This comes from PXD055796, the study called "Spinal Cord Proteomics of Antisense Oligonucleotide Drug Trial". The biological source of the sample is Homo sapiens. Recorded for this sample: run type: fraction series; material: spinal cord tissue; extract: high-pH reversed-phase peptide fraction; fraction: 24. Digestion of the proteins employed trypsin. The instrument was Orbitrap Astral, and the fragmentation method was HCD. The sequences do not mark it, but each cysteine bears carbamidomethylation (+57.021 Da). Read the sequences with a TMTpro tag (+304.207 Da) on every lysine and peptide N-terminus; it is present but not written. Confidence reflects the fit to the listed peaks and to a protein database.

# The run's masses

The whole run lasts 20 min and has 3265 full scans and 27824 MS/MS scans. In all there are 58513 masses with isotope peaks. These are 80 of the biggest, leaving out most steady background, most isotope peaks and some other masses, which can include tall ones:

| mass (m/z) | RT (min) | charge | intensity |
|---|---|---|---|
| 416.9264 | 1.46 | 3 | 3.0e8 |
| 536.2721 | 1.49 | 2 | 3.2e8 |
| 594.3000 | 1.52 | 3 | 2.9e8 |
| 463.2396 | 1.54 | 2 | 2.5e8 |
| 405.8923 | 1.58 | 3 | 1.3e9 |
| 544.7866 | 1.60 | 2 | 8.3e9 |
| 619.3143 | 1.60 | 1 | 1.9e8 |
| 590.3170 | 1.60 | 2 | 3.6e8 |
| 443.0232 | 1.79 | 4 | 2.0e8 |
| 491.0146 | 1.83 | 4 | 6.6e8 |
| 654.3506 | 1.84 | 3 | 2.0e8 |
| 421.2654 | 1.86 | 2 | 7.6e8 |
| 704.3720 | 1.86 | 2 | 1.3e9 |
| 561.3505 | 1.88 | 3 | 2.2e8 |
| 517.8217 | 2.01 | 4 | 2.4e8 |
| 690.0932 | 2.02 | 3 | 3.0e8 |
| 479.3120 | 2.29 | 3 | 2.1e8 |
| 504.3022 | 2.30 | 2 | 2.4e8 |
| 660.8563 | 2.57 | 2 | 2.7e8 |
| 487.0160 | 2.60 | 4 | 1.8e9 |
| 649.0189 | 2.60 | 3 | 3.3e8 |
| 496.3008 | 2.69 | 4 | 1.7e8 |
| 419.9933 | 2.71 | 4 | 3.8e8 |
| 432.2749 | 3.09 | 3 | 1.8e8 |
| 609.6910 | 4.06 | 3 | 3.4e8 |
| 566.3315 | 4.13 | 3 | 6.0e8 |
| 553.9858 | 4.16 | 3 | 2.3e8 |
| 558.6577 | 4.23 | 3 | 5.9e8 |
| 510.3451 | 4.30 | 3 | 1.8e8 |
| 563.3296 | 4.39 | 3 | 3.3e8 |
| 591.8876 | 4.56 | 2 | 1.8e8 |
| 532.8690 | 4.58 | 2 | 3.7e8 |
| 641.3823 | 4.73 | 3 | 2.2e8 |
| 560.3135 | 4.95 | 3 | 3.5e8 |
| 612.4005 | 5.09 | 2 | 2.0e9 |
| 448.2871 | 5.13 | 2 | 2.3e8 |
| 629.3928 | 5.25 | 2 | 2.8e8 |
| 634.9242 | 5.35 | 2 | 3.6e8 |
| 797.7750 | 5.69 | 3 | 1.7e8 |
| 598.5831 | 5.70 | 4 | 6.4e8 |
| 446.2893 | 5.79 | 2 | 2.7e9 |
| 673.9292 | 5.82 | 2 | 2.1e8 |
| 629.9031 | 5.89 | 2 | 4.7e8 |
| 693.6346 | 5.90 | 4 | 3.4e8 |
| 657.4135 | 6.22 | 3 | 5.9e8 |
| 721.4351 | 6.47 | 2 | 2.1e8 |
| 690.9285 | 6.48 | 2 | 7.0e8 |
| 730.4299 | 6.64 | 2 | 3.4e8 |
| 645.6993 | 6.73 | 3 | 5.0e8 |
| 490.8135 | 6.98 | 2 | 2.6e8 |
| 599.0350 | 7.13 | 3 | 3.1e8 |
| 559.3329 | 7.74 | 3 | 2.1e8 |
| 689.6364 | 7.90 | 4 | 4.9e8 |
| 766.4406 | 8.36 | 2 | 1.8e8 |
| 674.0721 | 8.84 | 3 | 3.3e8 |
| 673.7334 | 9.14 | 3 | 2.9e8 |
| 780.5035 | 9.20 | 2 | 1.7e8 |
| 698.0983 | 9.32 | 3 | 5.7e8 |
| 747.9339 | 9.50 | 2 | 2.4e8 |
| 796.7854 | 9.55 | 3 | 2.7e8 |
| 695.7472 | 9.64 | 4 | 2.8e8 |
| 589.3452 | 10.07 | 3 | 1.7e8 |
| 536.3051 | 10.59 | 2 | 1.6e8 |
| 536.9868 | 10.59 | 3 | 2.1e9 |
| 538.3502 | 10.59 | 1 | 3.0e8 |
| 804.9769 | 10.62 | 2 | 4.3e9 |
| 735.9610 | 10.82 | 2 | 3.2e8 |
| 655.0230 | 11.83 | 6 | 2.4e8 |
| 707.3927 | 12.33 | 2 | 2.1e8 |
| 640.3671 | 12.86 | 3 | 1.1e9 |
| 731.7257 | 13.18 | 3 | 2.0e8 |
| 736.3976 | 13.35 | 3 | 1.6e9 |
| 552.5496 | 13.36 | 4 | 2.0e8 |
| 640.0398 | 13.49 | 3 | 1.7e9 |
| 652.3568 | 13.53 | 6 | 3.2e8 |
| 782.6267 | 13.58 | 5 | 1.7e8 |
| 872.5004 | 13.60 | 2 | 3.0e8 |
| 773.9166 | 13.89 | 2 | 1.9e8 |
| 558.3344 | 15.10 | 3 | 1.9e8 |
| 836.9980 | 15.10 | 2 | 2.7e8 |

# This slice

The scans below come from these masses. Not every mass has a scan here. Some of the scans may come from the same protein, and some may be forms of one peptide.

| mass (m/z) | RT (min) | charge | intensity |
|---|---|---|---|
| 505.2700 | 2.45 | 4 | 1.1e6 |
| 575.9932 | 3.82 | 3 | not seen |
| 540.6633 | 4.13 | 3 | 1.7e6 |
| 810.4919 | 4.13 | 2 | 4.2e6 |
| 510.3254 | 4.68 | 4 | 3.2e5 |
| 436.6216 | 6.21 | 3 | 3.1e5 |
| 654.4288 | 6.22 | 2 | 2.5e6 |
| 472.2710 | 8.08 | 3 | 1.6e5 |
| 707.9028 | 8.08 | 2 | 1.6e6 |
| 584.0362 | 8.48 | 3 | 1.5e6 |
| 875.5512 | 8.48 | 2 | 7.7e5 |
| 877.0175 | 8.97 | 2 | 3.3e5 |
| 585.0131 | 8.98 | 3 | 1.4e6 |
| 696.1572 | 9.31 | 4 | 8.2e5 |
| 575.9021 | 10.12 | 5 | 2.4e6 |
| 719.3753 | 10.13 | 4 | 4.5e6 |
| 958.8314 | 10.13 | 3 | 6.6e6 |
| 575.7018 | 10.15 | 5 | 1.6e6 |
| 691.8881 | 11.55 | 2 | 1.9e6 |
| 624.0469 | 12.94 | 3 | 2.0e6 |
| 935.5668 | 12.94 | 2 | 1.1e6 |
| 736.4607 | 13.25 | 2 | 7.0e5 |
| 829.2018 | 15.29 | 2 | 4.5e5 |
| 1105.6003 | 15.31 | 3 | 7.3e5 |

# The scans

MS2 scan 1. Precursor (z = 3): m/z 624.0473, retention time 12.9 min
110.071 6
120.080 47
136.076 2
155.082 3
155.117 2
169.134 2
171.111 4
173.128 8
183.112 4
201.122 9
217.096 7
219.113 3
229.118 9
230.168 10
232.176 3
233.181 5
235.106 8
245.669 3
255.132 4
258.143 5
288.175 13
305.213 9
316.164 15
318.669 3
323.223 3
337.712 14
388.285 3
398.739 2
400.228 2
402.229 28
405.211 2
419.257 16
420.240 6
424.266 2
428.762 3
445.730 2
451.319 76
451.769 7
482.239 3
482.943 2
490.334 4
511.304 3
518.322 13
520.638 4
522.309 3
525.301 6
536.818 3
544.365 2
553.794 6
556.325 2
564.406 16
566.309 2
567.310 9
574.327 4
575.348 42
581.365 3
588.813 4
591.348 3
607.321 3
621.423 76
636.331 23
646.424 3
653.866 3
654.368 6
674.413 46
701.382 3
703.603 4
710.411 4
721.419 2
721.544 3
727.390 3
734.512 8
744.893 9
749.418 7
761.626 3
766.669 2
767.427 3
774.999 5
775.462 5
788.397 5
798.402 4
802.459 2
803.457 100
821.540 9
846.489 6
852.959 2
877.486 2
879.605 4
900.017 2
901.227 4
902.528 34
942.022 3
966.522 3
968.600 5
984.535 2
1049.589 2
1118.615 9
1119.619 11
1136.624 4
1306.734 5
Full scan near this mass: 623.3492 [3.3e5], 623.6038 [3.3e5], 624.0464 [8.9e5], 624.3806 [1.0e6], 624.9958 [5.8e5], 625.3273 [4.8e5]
Putative peptide: NVGVEVFSLGIK (0.99)
Protein: Collagen alpha-1(XII) chain (COL12A1, Q99715)
Annotation:
451.319,y1
564.406,y2
621.423,y3
734.512,y4
821.540,y5
968.600,y6
419.257,b1
518.322,b2
575.348,b3
674.413,b4
803.457,b5
902.528,b6
1049.589,b7
1136.624,b8
1306.734,b10
1118.615,b8-H2O
1119.619,b8-NH3
490.334,a2
646.424,a4
775.462,a5
171.111,internal-LG
173.128,internal-SL-CO
183.112,internal-SL-H2O
201.122,internal-SL
217.096,internal-FS-H2O
229.118,internal-VE
235.106,internal-FS
258.143,internal-SLG
405.211,internal-FSLG
120.080,imm F
305.213,cleaved tag

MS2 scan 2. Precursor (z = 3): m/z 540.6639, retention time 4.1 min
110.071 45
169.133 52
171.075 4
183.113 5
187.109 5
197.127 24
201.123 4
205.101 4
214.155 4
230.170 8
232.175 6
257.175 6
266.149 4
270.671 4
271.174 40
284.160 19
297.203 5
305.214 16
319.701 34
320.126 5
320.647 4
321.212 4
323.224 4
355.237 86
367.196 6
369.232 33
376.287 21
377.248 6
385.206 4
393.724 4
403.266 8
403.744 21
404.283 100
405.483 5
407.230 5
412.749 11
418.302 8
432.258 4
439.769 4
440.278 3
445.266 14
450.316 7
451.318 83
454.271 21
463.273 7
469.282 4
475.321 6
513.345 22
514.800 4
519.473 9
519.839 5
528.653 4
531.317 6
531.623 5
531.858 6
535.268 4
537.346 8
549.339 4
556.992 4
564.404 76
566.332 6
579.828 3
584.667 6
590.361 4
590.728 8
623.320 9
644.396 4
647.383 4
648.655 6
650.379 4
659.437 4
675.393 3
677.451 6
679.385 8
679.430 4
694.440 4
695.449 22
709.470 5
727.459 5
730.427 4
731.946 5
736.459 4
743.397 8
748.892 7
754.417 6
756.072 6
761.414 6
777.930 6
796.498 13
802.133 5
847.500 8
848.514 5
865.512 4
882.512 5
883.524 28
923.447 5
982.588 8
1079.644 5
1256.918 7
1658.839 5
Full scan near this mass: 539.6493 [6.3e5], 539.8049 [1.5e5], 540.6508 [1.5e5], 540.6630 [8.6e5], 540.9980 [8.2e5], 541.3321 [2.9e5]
Putative peptide: VHPVSTMIK (0.99)
Protein: L-lactate dehydrogenase A chain (LDHA, P00338)
Annotation:
451.318,y1
564.404,y2
695.449,y3
796.498,y4
883.524,y5
982.588,y6
1079.644,y7
404.283,b1
271.174,b2²⁺
319.701,b3²⁺
369.232,b4²⁺
412.749,b5²⁺
463.273,b6²⁺
865.512,y5-H2O
531.317,y7-H2O²⁺
403.744,b5-H2O²⁺
454.271,b6-H2O²⁺
376.287,a1
513.345,a2
169.133,internal-PV-CO
187.109,internal-VS
197.127,internal-PV
266.149,internal-PVS-H2O
284.160,internal-PVS
320.126,internal-STM
385.206,internal-PVST
110.071,imm H
305.214,cleaved tag

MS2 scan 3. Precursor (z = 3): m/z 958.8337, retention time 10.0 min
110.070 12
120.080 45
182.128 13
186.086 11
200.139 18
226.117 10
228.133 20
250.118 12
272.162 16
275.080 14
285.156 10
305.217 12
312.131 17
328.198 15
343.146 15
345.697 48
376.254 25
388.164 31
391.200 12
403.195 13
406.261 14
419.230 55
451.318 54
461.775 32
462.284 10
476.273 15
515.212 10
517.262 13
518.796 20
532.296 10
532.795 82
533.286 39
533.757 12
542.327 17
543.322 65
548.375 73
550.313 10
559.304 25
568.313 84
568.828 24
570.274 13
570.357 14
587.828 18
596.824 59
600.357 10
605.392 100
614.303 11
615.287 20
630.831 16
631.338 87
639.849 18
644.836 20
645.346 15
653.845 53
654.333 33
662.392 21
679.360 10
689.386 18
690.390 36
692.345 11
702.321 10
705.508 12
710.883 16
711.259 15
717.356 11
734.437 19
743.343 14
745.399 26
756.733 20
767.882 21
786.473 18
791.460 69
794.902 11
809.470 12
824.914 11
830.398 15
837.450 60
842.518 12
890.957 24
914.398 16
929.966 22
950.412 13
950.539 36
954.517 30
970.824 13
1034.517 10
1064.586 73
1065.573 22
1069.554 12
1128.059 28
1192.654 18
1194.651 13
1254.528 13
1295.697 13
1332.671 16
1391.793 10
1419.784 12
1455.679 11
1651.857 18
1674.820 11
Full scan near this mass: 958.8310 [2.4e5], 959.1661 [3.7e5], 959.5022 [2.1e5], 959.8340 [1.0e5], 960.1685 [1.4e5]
Putative peptide: THFFLNAGNLCNLNYGEGPK (0.99)
Protein: Sorting and assembly machinery component 50 homolog (SAMM50, Q9Y512)
Annotation:
451.318,y1
548.375,y2
605.392,y3
734.437,y4
791.460,y5
954.517,y6
1295.697,y9
406.261,b1
543.322,b2
272.162,b2²⁺
690.390,b3
345.697,b3²⁺
837.450,b4
419.230,b4²⁺
950.539,b5
1064.586,b6
532.795,b6²⁺
568.313,b7²⁺
1192.654,b8
596.824,b8²⁺
653.845,b9²⁺
1419.784,b10
559.304,b7-H2O²⁺
587.828,b8-H2O²⁺
644.836,b9-H2O²⁺
662.392,a3
186.086,internal-NA
200.139,internal-LN-CO
228.133,internal-LN
275.080,internal-CN
285.156,internal-GNL
388.164,internal-NLC
391.200,internal-LNY
110.070,imm H
120.080,imm F

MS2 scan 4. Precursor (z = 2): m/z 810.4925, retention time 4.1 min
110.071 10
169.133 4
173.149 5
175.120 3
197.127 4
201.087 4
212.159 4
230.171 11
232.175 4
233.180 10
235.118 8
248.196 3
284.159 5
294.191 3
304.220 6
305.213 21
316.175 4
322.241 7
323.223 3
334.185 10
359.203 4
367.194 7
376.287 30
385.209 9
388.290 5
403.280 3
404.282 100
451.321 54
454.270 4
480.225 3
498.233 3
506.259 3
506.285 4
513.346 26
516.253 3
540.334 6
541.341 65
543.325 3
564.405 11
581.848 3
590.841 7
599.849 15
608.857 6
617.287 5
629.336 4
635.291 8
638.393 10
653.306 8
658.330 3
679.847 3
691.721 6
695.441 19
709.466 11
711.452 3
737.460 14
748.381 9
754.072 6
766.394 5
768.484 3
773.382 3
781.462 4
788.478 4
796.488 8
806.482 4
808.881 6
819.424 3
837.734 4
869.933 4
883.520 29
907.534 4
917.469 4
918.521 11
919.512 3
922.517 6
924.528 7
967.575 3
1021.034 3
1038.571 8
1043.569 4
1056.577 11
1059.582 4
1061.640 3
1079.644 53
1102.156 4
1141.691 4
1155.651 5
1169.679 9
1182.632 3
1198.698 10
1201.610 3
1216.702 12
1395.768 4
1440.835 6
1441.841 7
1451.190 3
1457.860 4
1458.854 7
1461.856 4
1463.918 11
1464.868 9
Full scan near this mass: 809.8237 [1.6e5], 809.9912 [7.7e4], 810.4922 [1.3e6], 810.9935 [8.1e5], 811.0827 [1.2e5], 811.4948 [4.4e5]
Same neutral mass as scan 2, in a different charge state and at about the same time. The peaks in common include scan 2's b1, y1, y2, y3, y4, y5 and y7.
Putative peptide: VHPVSTMIK (0.99)
Protein: L-lactate dehydrogenase A chain (LDHA, P00338)
Annotation:
451.321,y1
564.405,y2
695.441,y3
796.488,y4
883.520,y5
1079.644,y7
540.334,y7²⁺
1216.702,y8
608.857,y8²⁺
404.282,b1
541.341,b2
638.393,b3
737.460,b4
1056.577,b7
1169.679,b8
1061.640,y7-H2O
1198.698,y8-H2O
599.849,y8-H2O²⁺
806.482,b5-H2O
907.534,b6-H2O
454.270,b6-H2O²⁺
1038.571,b7-H2O
376.287,a1
513.346,a2
709.466,a4
169.133,internal-PV-CO
197.127,internal-PV
235.118,internal-HP
284.159,internal-PVS
334.185,internal-HPV
385.209,internal-PVST
629.336,internal-PVSTMI
110.071,imm H
305.213,cleaved tag

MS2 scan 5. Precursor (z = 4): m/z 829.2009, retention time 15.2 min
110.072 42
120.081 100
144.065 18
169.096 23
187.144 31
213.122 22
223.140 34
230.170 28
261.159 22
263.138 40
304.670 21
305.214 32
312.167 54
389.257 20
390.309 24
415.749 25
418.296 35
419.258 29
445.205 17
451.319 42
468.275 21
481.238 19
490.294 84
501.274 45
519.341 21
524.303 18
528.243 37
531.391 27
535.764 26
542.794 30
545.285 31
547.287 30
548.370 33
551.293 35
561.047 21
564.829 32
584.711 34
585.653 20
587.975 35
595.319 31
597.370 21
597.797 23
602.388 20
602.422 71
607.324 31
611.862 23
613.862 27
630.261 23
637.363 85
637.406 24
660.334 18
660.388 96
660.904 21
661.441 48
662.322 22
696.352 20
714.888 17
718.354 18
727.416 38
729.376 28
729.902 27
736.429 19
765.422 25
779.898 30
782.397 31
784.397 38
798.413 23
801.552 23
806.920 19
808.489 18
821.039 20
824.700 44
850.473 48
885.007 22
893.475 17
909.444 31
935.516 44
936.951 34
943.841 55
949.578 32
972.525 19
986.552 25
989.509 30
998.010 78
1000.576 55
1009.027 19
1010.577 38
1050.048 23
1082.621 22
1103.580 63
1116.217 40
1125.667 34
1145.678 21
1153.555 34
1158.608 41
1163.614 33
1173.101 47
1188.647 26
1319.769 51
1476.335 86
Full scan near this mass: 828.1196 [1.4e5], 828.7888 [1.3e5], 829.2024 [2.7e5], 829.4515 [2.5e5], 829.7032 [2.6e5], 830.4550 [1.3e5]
Putative peptide: NAFVNQPTADLHPN[Deamidated]GLPPSYTIILLFR (0.90)
Protein: Collagen alpha-1(XII) chain (COL12A1, Q99715)
Annotation:
661.441,y5
1125.667,y9
611.862,y10²⁺
1319.769,y11
660.388,y11²⁺
419.258,b1
490.294,b2
637.363,b3
736.429,b4
850.473,b5
806.920,b12²⁺
998.010,b16²⁺
1158.608,b8-H2O
798.413,b12-NH3²⁺
989.509,b16-NH3²⁺
824.700,precursor-H2O⁴⁺
445.205,internal-PPSY
110.072,imm H
120.081,imm F
305.214,cleaved tag

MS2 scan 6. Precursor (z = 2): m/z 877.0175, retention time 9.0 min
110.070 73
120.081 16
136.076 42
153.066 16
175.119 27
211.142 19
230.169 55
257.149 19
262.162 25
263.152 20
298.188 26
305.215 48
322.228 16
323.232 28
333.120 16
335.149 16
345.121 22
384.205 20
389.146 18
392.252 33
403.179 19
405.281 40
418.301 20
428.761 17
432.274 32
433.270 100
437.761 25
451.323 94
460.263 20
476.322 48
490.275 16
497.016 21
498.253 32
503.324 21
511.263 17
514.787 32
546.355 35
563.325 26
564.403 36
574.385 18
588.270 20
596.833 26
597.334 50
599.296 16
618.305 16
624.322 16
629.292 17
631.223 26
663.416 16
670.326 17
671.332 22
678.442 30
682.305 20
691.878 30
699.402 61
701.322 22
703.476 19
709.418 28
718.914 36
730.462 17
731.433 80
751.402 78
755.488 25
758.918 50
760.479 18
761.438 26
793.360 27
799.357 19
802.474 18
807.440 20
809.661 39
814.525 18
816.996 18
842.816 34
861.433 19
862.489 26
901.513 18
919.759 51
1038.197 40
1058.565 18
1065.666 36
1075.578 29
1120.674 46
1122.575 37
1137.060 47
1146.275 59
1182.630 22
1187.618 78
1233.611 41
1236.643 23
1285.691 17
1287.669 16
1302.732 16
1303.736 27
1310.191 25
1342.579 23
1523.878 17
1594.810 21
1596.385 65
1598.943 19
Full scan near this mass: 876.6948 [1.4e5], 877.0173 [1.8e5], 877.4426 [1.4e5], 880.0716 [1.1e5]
Putative peptide: QLANMVNNLK (0.99)
Protein: E3 ubiquitin-protein ligase TRIM21 (TRIM21, P19474)
Annotation:
451.323,y1
564.403,y2
678.442,y3
433.270,b1
546.355,b2
731.433,b4
862.489,b5
1075.578,b7
1302.732,b9
437.761,y5-NH3²⁺
1303.736,y9-NH3
1058.565,b7-NH3
1285.691,b9-NH3
405.281,a1
305.215,cleaved tag

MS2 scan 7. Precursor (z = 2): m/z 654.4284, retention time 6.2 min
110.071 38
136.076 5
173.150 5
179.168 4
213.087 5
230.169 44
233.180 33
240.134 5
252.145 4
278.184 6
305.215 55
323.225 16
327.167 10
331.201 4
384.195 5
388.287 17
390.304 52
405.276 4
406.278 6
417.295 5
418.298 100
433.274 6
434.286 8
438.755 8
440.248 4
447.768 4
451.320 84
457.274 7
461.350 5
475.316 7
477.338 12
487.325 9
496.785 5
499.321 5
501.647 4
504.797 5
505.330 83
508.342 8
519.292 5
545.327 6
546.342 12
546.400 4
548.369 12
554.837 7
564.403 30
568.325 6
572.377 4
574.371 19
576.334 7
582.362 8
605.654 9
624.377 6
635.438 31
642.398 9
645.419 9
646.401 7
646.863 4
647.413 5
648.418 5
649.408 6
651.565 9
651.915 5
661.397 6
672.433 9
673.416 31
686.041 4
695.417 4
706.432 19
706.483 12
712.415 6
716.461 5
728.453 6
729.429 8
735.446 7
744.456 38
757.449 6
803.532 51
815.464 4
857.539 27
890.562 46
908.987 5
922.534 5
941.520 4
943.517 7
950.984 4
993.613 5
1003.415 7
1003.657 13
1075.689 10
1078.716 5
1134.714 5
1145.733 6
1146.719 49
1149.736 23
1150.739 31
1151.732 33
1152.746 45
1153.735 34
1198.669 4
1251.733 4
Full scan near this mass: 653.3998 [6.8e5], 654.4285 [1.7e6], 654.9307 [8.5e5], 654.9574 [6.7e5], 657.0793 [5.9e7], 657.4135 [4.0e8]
Putative peptide: ISPAALK (0.99)
Protein: Pyrroline-5-carboxylate reductase 2 (PYCR2, Q96C36)
Annotation:
451.320,y1
564.403,y2
635.438,y3
706.483,y4
803.532,y5
890.562,y6
418.298,b1
505.330,b2
673.416,b4
744.456,b5
857.539,b6
390.304,a1
477.338,a2
716.461,a5
645.419,precursor-H2O²⁺
240.134,internal-PAA
327.167,internal-SPAA
305.215,cleaved tag

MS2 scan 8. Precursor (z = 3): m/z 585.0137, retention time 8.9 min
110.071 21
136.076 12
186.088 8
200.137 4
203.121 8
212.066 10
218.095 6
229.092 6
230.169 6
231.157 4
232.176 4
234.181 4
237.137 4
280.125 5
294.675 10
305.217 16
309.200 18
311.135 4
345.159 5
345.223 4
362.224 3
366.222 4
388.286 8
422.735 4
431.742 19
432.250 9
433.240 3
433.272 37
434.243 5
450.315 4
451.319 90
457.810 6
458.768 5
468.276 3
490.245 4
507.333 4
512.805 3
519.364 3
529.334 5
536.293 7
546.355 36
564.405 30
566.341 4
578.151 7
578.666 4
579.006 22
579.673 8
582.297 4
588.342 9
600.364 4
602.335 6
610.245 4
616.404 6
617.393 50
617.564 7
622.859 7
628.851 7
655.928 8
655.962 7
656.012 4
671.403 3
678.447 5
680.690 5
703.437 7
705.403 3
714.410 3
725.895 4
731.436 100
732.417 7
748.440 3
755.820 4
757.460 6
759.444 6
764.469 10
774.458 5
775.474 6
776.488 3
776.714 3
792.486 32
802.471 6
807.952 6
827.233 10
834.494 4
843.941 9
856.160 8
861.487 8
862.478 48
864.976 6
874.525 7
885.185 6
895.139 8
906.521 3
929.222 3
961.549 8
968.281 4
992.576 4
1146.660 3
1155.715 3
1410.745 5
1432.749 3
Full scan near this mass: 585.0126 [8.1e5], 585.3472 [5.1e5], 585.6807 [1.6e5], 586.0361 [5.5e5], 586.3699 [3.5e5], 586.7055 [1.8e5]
The same neutral mass as scan 6, in a different charge state and at about the same time. The peaks in common include scan 6's b1, b2, b4, b5, y1, y2 and y3.
Putative peptide: QLANMVNNLK (0.99)
Protein: E3 ubiquitin-protein ligase TRIM21 (TRIM21, P19474)
Annotation:
451.319,y1
564.405,y2
678.447,y3
792.486,y4
433.272,b1
546.355,b2
617.393,b3
731.436,b4
862.478,b5
961.549,b6
874.525,y5-NH3
529.334,b2-NH3
600.364,b3-NH3
714.410,b4-NH3
703.437,a4
579.006,precursor-H2O³⁺
186.088,internal-AN
229.092,internal-NN
345.159,internal-NMV

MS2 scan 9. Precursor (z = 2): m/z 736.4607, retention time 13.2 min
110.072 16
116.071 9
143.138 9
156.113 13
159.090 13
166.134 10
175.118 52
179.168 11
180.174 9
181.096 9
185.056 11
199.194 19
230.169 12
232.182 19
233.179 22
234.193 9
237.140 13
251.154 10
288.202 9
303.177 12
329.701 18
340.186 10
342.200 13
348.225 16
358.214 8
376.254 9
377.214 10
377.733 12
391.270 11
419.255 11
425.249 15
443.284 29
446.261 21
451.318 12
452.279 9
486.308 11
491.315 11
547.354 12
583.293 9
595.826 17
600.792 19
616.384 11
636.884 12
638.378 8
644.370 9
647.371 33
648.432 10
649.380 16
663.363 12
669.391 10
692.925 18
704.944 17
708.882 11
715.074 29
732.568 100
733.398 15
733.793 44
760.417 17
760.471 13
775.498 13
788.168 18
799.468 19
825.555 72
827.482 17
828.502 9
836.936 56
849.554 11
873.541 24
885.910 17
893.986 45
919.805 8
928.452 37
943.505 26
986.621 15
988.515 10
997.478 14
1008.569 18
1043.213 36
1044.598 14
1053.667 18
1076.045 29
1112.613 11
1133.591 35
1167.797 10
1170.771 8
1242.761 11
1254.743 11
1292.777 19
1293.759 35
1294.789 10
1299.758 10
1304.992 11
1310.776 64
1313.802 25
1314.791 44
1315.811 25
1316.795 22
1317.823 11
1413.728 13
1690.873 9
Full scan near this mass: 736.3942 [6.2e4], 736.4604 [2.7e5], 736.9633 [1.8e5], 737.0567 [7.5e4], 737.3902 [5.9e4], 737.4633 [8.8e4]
Putative peptide: NLDLILPTLR (0.90)
Protein: Adhesion G protein-coupled receptor B3 (ADGRB3, O60242)
Annotation:
175.118,y1
288.202,y2
486.308,y4
825.555,y7
1053.667,y9
419.255,b1
647.371,b3
873.541,b5
986.621,b6
348.225,y6-NH3²⁺
391.270,a1

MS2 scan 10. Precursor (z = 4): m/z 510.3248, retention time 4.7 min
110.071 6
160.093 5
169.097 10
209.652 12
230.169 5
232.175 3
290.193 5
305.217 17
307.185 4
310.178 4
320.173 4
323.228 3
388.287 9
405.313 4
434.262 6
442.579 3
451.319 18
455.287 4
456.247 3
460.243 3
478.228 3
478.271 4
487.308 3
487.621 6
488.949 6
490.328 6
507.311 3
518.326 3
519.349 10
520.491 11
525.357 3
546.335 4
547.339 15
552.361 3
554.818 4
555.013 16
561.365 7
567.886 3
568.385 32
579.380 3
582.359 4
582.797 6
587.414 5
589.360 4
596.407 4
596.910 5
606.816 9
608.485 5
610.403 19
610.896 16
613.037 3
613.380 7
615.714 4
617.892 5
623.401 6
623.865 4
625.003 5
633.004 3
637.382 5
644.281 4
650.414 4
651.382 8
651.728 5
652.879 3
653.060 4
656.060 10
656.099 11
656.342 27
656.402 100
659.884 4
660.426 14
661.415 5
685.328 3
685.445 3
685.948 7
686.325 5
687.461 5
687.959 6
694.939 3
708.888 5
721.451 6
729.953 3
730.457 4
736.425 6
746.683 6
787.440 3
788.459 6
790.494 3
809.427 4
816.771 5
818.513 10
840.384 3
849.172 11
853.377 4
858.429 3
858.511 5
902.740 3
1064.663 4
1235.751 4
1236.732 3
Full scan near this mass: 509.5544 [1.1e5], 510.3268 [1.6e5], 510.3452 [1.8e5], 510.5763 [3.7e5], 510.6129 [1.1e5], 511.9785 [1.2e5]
Putative peptide: EILAGKPAAQK (0.99)
Protein: Syntaxin-10 (STX10, O60499)
Annotation:
451.319,y1
579.380,y2
290.193,y2²⁺
650.414,y3
721.451,y4
818.513,y5
434.262,b1
547.339,b2
660.426,b3
610.896,b6²⁺
694.939,b8²⁺
730.457,b9²⁺
561.365,y2-H2O
519.349,a2
305.217,cleaved tag

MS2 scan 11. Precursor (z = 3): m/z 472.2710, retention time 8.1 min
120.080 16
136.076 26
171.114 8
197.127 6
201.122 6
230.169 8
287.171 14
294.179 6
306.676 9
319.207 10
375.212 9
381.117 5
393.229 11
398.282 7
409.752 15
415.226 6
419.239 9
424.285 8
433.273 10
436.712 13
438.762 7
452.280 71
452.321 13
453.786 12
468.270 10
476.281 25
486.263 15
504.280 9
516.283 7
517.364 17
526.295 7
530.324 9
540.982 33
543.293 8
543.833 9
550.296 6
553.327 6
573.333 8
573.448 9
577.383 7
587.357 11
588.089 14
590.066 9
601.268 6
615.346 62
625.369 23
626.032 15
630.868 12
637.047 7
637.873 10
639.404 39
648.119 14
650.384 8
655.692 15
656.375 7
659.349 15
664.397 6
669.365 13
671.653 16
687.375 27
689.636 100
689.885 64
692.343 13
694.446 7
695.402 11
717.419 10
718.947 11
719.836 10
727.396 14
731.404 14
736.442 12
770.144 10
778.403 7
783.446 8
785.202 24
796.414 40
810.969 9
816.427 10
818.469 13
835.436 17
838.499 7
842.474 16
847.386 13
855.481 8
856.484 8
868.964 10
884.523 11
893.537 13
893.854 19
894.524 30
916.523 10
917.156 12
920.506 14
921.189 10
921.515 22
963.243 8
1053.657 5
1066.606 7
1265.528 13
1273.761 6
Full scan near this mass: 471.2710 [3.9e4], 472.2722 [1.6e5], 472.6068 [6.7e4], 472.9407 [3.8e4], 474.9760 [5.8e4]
Putative peptide: FYLGGPTSIR (0.98)
Protein: Sorting and assembly machinery component 50 homolog (SAMM50, Q9Y512)
Annotation:
476.281,y4
573.333,y5
287.171,y5²⁺
687.375,y7
452.280,b1
615.346,b2
842.474,b5
306.676,y6-H2O²⁺
669.365,y7-H2O
783.446,y8-NH3
921.515,b6-H2O
424.285,a1
587.357,a2
120.080,imm F
136.076,imm Y

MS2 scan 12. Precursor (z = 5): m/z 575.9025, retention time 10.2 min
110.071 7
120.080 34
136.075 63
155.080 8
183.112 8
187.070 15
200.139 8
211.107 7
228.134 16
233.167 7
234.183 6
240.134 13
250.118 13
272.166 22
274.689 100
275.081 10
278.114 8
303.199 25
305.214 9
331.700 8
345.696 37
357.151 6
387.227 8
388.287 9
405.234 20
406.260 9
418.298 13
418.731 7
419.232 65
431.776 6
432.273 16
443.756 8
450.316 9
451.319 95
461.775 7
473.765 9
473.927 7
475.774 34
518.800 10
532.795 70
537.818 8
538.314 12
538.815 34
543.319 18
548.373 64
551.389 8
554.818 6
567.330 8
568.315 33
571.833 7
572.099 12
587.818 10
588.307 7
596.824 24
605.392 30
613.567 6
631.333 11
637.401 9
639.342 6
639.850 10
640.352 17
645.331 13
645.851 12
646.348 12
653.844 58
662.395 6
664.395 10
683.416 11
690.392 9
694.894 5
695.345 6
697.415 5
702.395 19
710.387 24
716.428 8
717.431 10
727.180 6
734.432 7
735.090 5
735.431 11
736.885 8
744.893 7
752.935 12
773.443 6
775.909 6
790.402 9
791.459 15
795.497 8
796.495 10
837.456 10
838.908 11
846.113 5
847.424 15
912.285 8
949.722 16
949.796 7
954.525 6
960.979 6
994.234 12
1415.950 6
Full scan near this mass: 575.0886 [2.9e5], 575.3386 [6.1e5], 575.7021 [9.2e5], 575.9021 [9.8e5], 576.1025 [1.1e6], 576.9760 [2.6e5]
Putative peptide: THFFLNAGNLCNLNYGEGPK selected as M+1 (0.99)
Protein: Sorting and assembly machinery component 50 homolog (SAMM50, Q9Y512)
Annotation:
451.319,y1
548.373,y2
274.689,y2²⁺
605.392,y3
303.199,y3²⁺
734.432,y4
791.459,y5
954.525,y6
406.260,b1
543.319,b2
272.166,b2²⁺
690.392,b3
345.696,b3²⁺
837.456,b4
419.232,b4²⁺
475.774,b5²⁺
532.795,b6²⁺
568.315,b7²⁺
596.824,b8²⁺
653.844,b9²⁺
710.387,b10²⁺
790.402,b11²⁺
847.424,b12²⁺
960.979,b14²⁺
716.428,y4-H2O
773.443,y5-H2O
387.227,y5-H2O²⁺
639.342,y9-H2O²⁺
587.818,b8-H2O²⁺
588.307,b8-NH3²⁺
645.331,b9-NH3²⁺
838.908,b12-NH3²⁺
662.395,a3
572.099,precursor-H2O⁵⁺
155.080,internal-GP
187.070,internal-GE
200.139,internal-LN-CO
228.134,internal-LN
250.118,internal-NY-CO
275.081,internal-CN
278.114,internal-NY
357.151,internal-NAGN
110.071,imm H
120.080,imm F
136.075,imm Y
305.214,cleaved tag
717.431,y4-H2O+i
735.431,y4+i

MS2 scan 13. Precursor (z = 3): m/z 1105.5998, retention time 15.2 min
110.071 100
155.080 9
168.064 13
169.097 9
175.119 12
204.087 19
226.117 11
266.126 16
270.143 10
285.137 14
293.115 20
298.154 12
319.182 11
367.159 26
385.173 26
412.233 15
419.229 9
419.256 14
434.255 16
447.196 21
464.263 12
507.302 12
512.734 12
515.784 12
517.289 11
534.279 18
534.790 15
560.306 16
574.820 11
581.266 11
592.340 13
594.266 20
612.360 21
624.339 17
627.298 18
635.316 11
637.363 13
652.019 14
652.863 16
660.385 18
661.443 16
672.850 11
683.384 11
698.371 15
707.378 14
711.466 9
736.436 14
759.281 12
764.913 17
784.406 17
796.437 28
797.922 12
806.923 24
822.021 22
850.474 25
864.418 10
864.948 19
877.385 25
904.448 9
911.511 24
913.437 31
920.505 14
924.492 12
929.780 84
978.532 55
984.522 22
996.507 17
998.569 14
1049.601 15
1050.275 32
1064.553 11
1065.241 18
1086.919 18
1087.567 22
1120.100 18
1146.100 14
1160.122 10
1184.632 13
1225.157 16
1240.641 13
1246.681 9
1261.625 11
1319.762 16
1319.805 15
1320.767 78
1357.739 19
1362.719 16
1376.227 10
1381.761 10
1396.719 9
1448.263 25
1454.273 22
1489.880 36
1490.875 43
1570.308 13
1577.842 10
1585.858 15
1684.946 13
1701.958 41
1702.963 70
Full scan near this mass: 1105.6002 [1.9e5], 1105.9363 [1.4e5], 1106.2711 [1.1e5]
Putative peptide: NAFVNQPTADLHPN[Deamidated]GLPPSYTIILLFR selected as M+1 (0.85)
Protein: Collagen alpha-1(XII) chain (COL12A1, Q99715)
Annotation:
175.119,y1
661.443,y5
1319.762,y11
660.385,y11²⁺
1489.880,y13
1701.958,y15
1120.100,y20²⁺
1448.263,y26²⁺
419.256,b1
637.363,b3
736.436,b4
850.474,b5
978.532,b6
1362.719,b10
806.923,b12²⁺
1684.946,y15-NH3
911.511,y16-NH3²⁺
1160.122,y21-NH3²⁺
797.922,b12-H2O²⁺
904.448,b14-NH3²⁺
1261.625,b21-H2O²⁺
270.143,internal-PTA
385.173,internal-PTAD
635.316,internal-PTADLH
110.071,imm H
1320.767,y11+i
1490.875,y13+i
1702.963,y15+i

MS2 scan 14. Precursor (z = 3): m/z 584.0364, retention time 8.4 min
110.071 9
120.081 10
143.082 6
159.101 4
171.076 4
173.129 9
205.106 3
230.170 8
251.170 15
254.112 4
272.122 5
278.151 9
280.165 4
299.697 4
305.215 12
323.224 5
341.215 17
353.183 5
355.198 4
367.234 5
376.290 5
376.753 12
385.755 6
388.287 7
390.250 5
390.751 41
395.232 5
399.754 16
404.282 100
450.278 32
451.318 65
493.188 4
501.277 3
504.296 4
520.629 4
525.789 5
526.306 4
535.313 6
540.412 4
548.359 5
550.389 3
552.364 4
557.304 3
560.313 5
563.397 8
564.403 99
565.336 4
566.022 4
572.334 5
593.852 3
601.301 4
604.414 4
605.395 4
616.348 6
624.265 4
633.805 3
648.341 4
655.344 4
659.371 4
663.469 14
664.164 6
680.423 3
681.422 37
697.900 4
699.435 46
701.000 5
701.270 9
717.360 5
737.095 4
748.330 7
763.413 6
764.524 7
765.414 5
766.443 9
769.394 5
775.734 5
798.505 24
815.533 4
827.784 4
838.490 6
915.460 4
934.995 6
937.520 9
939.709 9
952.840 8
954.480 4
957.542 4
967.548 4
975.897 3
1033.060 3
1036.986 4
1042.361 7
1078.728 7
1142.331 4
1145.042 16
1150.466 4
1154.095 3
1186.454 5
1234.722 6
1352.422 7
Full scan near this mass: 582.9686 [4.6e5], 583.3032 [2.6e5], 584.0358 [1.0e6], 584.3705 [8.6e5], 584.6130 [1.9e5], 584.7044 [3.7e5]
Putative peptide: VPPTVTSTVLK (0.99)
Protein: Collagen alpha-1(XII) chain (COL12A1, Q99715)
Annotation:
451.318,y1
564.403,y2
663.469,y3
764.524,y4
404.282,b1
699.435,b4
798.505,b5
681.422,b4-H2O
376.290,a1
305.215,cleaved tag

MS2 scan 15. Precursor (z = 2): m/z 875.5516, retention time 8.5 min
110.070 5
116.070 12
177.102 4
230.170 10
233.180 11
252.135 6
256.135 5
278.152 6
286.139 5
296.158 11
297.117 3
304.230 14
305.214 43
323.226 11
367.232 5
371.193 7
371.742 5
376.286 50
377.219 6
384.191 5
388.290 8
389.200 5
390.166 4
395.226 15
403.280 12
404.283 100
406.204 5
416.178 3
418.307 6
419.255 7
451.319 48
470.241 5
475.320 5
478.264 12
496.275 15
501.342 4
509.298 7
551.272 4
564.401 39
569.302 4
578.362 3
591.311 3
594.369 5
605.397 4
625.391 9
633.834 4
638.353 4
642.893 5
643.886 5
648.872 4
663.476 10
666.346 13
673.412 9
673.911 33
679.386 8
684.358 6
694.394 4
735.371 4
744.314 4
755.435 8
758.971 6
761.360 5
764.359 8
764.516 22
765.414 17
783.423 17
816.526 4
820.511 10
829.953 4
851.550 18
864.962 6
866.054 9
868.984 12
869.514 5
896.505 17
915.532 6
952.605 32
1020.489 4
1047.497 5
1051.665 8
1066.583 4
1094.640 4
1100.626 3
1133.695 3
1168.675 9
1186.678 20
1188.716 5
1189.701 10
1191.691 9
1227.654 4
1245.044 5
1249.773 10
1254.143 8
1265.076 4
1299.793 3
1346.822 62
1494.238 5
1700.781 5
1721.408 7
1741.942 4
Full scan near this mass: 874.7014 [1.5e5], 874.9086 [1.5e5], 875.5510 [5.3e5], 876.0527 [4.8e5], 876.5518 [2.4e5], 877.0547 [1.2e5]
The same neutral mass as scan 14, in a different charge state and at about the same time. Recurring here: that scan's b1, y1, y2, y3 and y4.
Putative peptide: VPPTVTSTVLK (0.99)
Protein: Collagen alpha-1(XII) chain (COL12A1, Q99715)
Annotation:
451.319,y1
564.401,y2
663.476,y3
764.516,y4
851.550,y5
952.605,y6
1051.665,y7
1249.773,y9
625.391,y9²⁺
1346.822,y10
673.911,y10²⁺
404.283,b1
501.342,b2
1186.678,b9
1299.793,b10
1168.675,b9-H2O
376.286,a1
278.152,internal-PPT-H2O
296.158,internal-PPT
389.200,internal-TVTS
395.226,internal-PPTV
496.275,internal-PPTVT
305.214,cleaved tag

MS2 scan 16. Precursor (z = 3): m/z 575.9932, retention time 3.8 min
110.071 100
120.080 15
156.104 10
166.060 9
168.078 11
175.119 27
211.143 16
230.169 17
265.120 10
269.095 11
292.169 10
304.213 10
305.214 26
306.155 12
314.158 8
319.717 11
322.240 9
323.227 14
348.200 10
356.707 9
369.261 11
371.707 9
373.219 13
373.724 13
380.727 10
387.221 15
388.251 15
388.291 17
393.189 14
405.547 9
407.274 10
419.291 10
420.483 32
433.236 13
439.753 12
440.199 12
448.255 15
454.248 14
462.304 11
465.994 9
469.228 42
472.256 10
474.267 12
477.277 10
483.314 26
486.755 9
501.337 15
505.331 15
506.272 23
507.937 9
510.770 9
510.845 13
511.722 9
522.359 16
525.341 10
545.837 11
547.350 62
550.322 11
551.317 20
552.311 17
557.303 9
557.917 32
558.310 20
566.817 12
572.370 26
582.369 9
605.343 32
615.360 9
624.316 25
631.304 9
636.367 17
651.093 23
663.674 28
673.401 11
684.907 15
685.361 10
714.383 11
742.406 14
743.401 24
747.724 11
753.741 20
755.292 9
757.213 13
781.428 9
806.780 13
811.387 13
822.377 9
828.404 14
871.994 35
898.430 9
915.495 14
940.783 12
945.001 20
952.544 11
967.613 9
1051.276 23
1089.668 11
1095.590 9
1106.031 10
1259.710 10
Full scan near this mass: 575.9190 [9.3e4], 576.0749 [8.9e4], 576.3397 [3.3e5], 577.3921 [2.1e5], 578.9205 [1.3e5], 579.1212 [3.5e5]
Putative peptide: M[Oxidation]LAHPLHVISMR selected as M+1 (0.75)
Protein: Mitochondrial carrier homolog 1 (MTCH1, Q9NZJ7), if the peptide is right
Annotation:
175.119,y1
306.155,y2
393.189,y3
506.272,y4
605.343,y5
742.406,y6
371.707,y6²⁺
952.544,y8
636.367,b3
387.221,b4²⁺
501.337,b2-CH4SO
572.370,b3-CH4SO
110.071,imm H
305.214,cleaved tag

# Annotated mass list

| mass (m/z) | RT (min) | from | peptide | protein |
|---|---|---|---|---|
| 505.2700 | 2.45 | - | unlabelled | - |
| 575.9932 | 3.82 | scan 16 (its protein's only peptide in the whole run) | M[Oxidation]LAHPLHVISMR selected as M+1 (uncertain) | MTCH1, if the peptide is right (rests on one peptide) |
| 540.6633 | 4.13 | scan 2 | VHPVSTMIK | LDHA |
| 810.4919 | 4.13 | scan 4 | VHPVSTMIK | LDHA |
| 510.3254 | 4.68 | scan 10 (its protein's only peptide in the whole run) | EILAGKPAAQK | STX10 (rests on one peptide) |
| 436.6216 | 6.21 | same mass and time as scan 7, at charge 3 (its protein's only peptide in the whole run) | ISPAALK | PYCR2 (rests on one peptide) |
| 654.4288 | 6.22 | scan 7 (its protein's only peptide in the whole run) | ISPAALK | PYCR2 (rests on one peptide) |
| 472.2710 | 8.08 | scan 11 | FYLGGPTSIR | SAMM50 |
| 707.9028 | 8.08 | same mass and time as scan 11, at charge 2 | FYLGGPTSIR | SAMM50 |
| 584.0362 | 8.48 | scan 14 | VPPTVTSTVLK | COL12A1 |
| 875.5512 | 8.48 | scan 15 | VPPTVTSTVLK | COL12A1 |
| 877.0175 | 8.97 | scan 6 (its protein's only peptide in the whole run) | QLANMVNNLK | TRIM21 (rests on one peptide) |
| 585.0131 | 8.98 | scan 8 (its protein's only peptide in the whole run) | QLANMVNNLK | TRIM21 (rests on one peptide) |
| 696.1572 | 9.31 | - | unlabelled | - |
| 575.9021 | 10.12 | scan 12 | THFFLNAGNLCNLNYGEGPK selected as M+1 | SAMM50 |
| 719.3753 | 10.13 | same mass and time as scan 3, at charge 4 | THFFLNAGNLCNLNYGEGPK | SAMM50 |
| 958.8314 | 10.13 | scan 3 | THFFLNAGNLCNLNYGEGPK | SAMM50 |
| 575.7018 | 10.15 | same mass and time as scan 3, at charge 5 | THFFLNAGNLCNLNYGEGPK | SAMM50 |
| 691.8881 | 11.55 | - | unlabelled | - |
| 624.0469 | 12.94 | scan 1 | NVGVEVFSLGIK | COL12A1 |
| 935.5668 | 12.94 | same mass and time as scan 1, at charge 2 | NVGVEVFSLGIK | COL12A1 |
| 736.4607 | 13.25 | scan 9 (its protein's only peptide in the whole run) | NLDLILPTLR | ADGRB3 (rests on one peptide) |
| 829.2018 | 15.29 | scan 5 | NAFVNQPTADLHPN[Deamidated]GLPPSYTIILLFR | COL12A1 |
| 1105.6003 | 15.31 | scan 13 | NAFVNQPTADLHPN[Deamidated]GLPPSYTIILLFR selected as M+1 | COL12A1 |

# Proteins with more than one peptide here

- Scans 1, 5, 13, 14 and 15: 3 peptides of Collagen alpha-1(XII) chain (COL12A1, Q99715). These scans cover residues 266-277, 1043-1053 and 2558-2584 of its 3063 residues.
- Scans 3, 11 and 12: 2 peptides of Sorting and assembly machinery component 50 homolog (SAMM50, Q9Y512). These scans cover residues 337-346 and 393-412 of its 469 residues.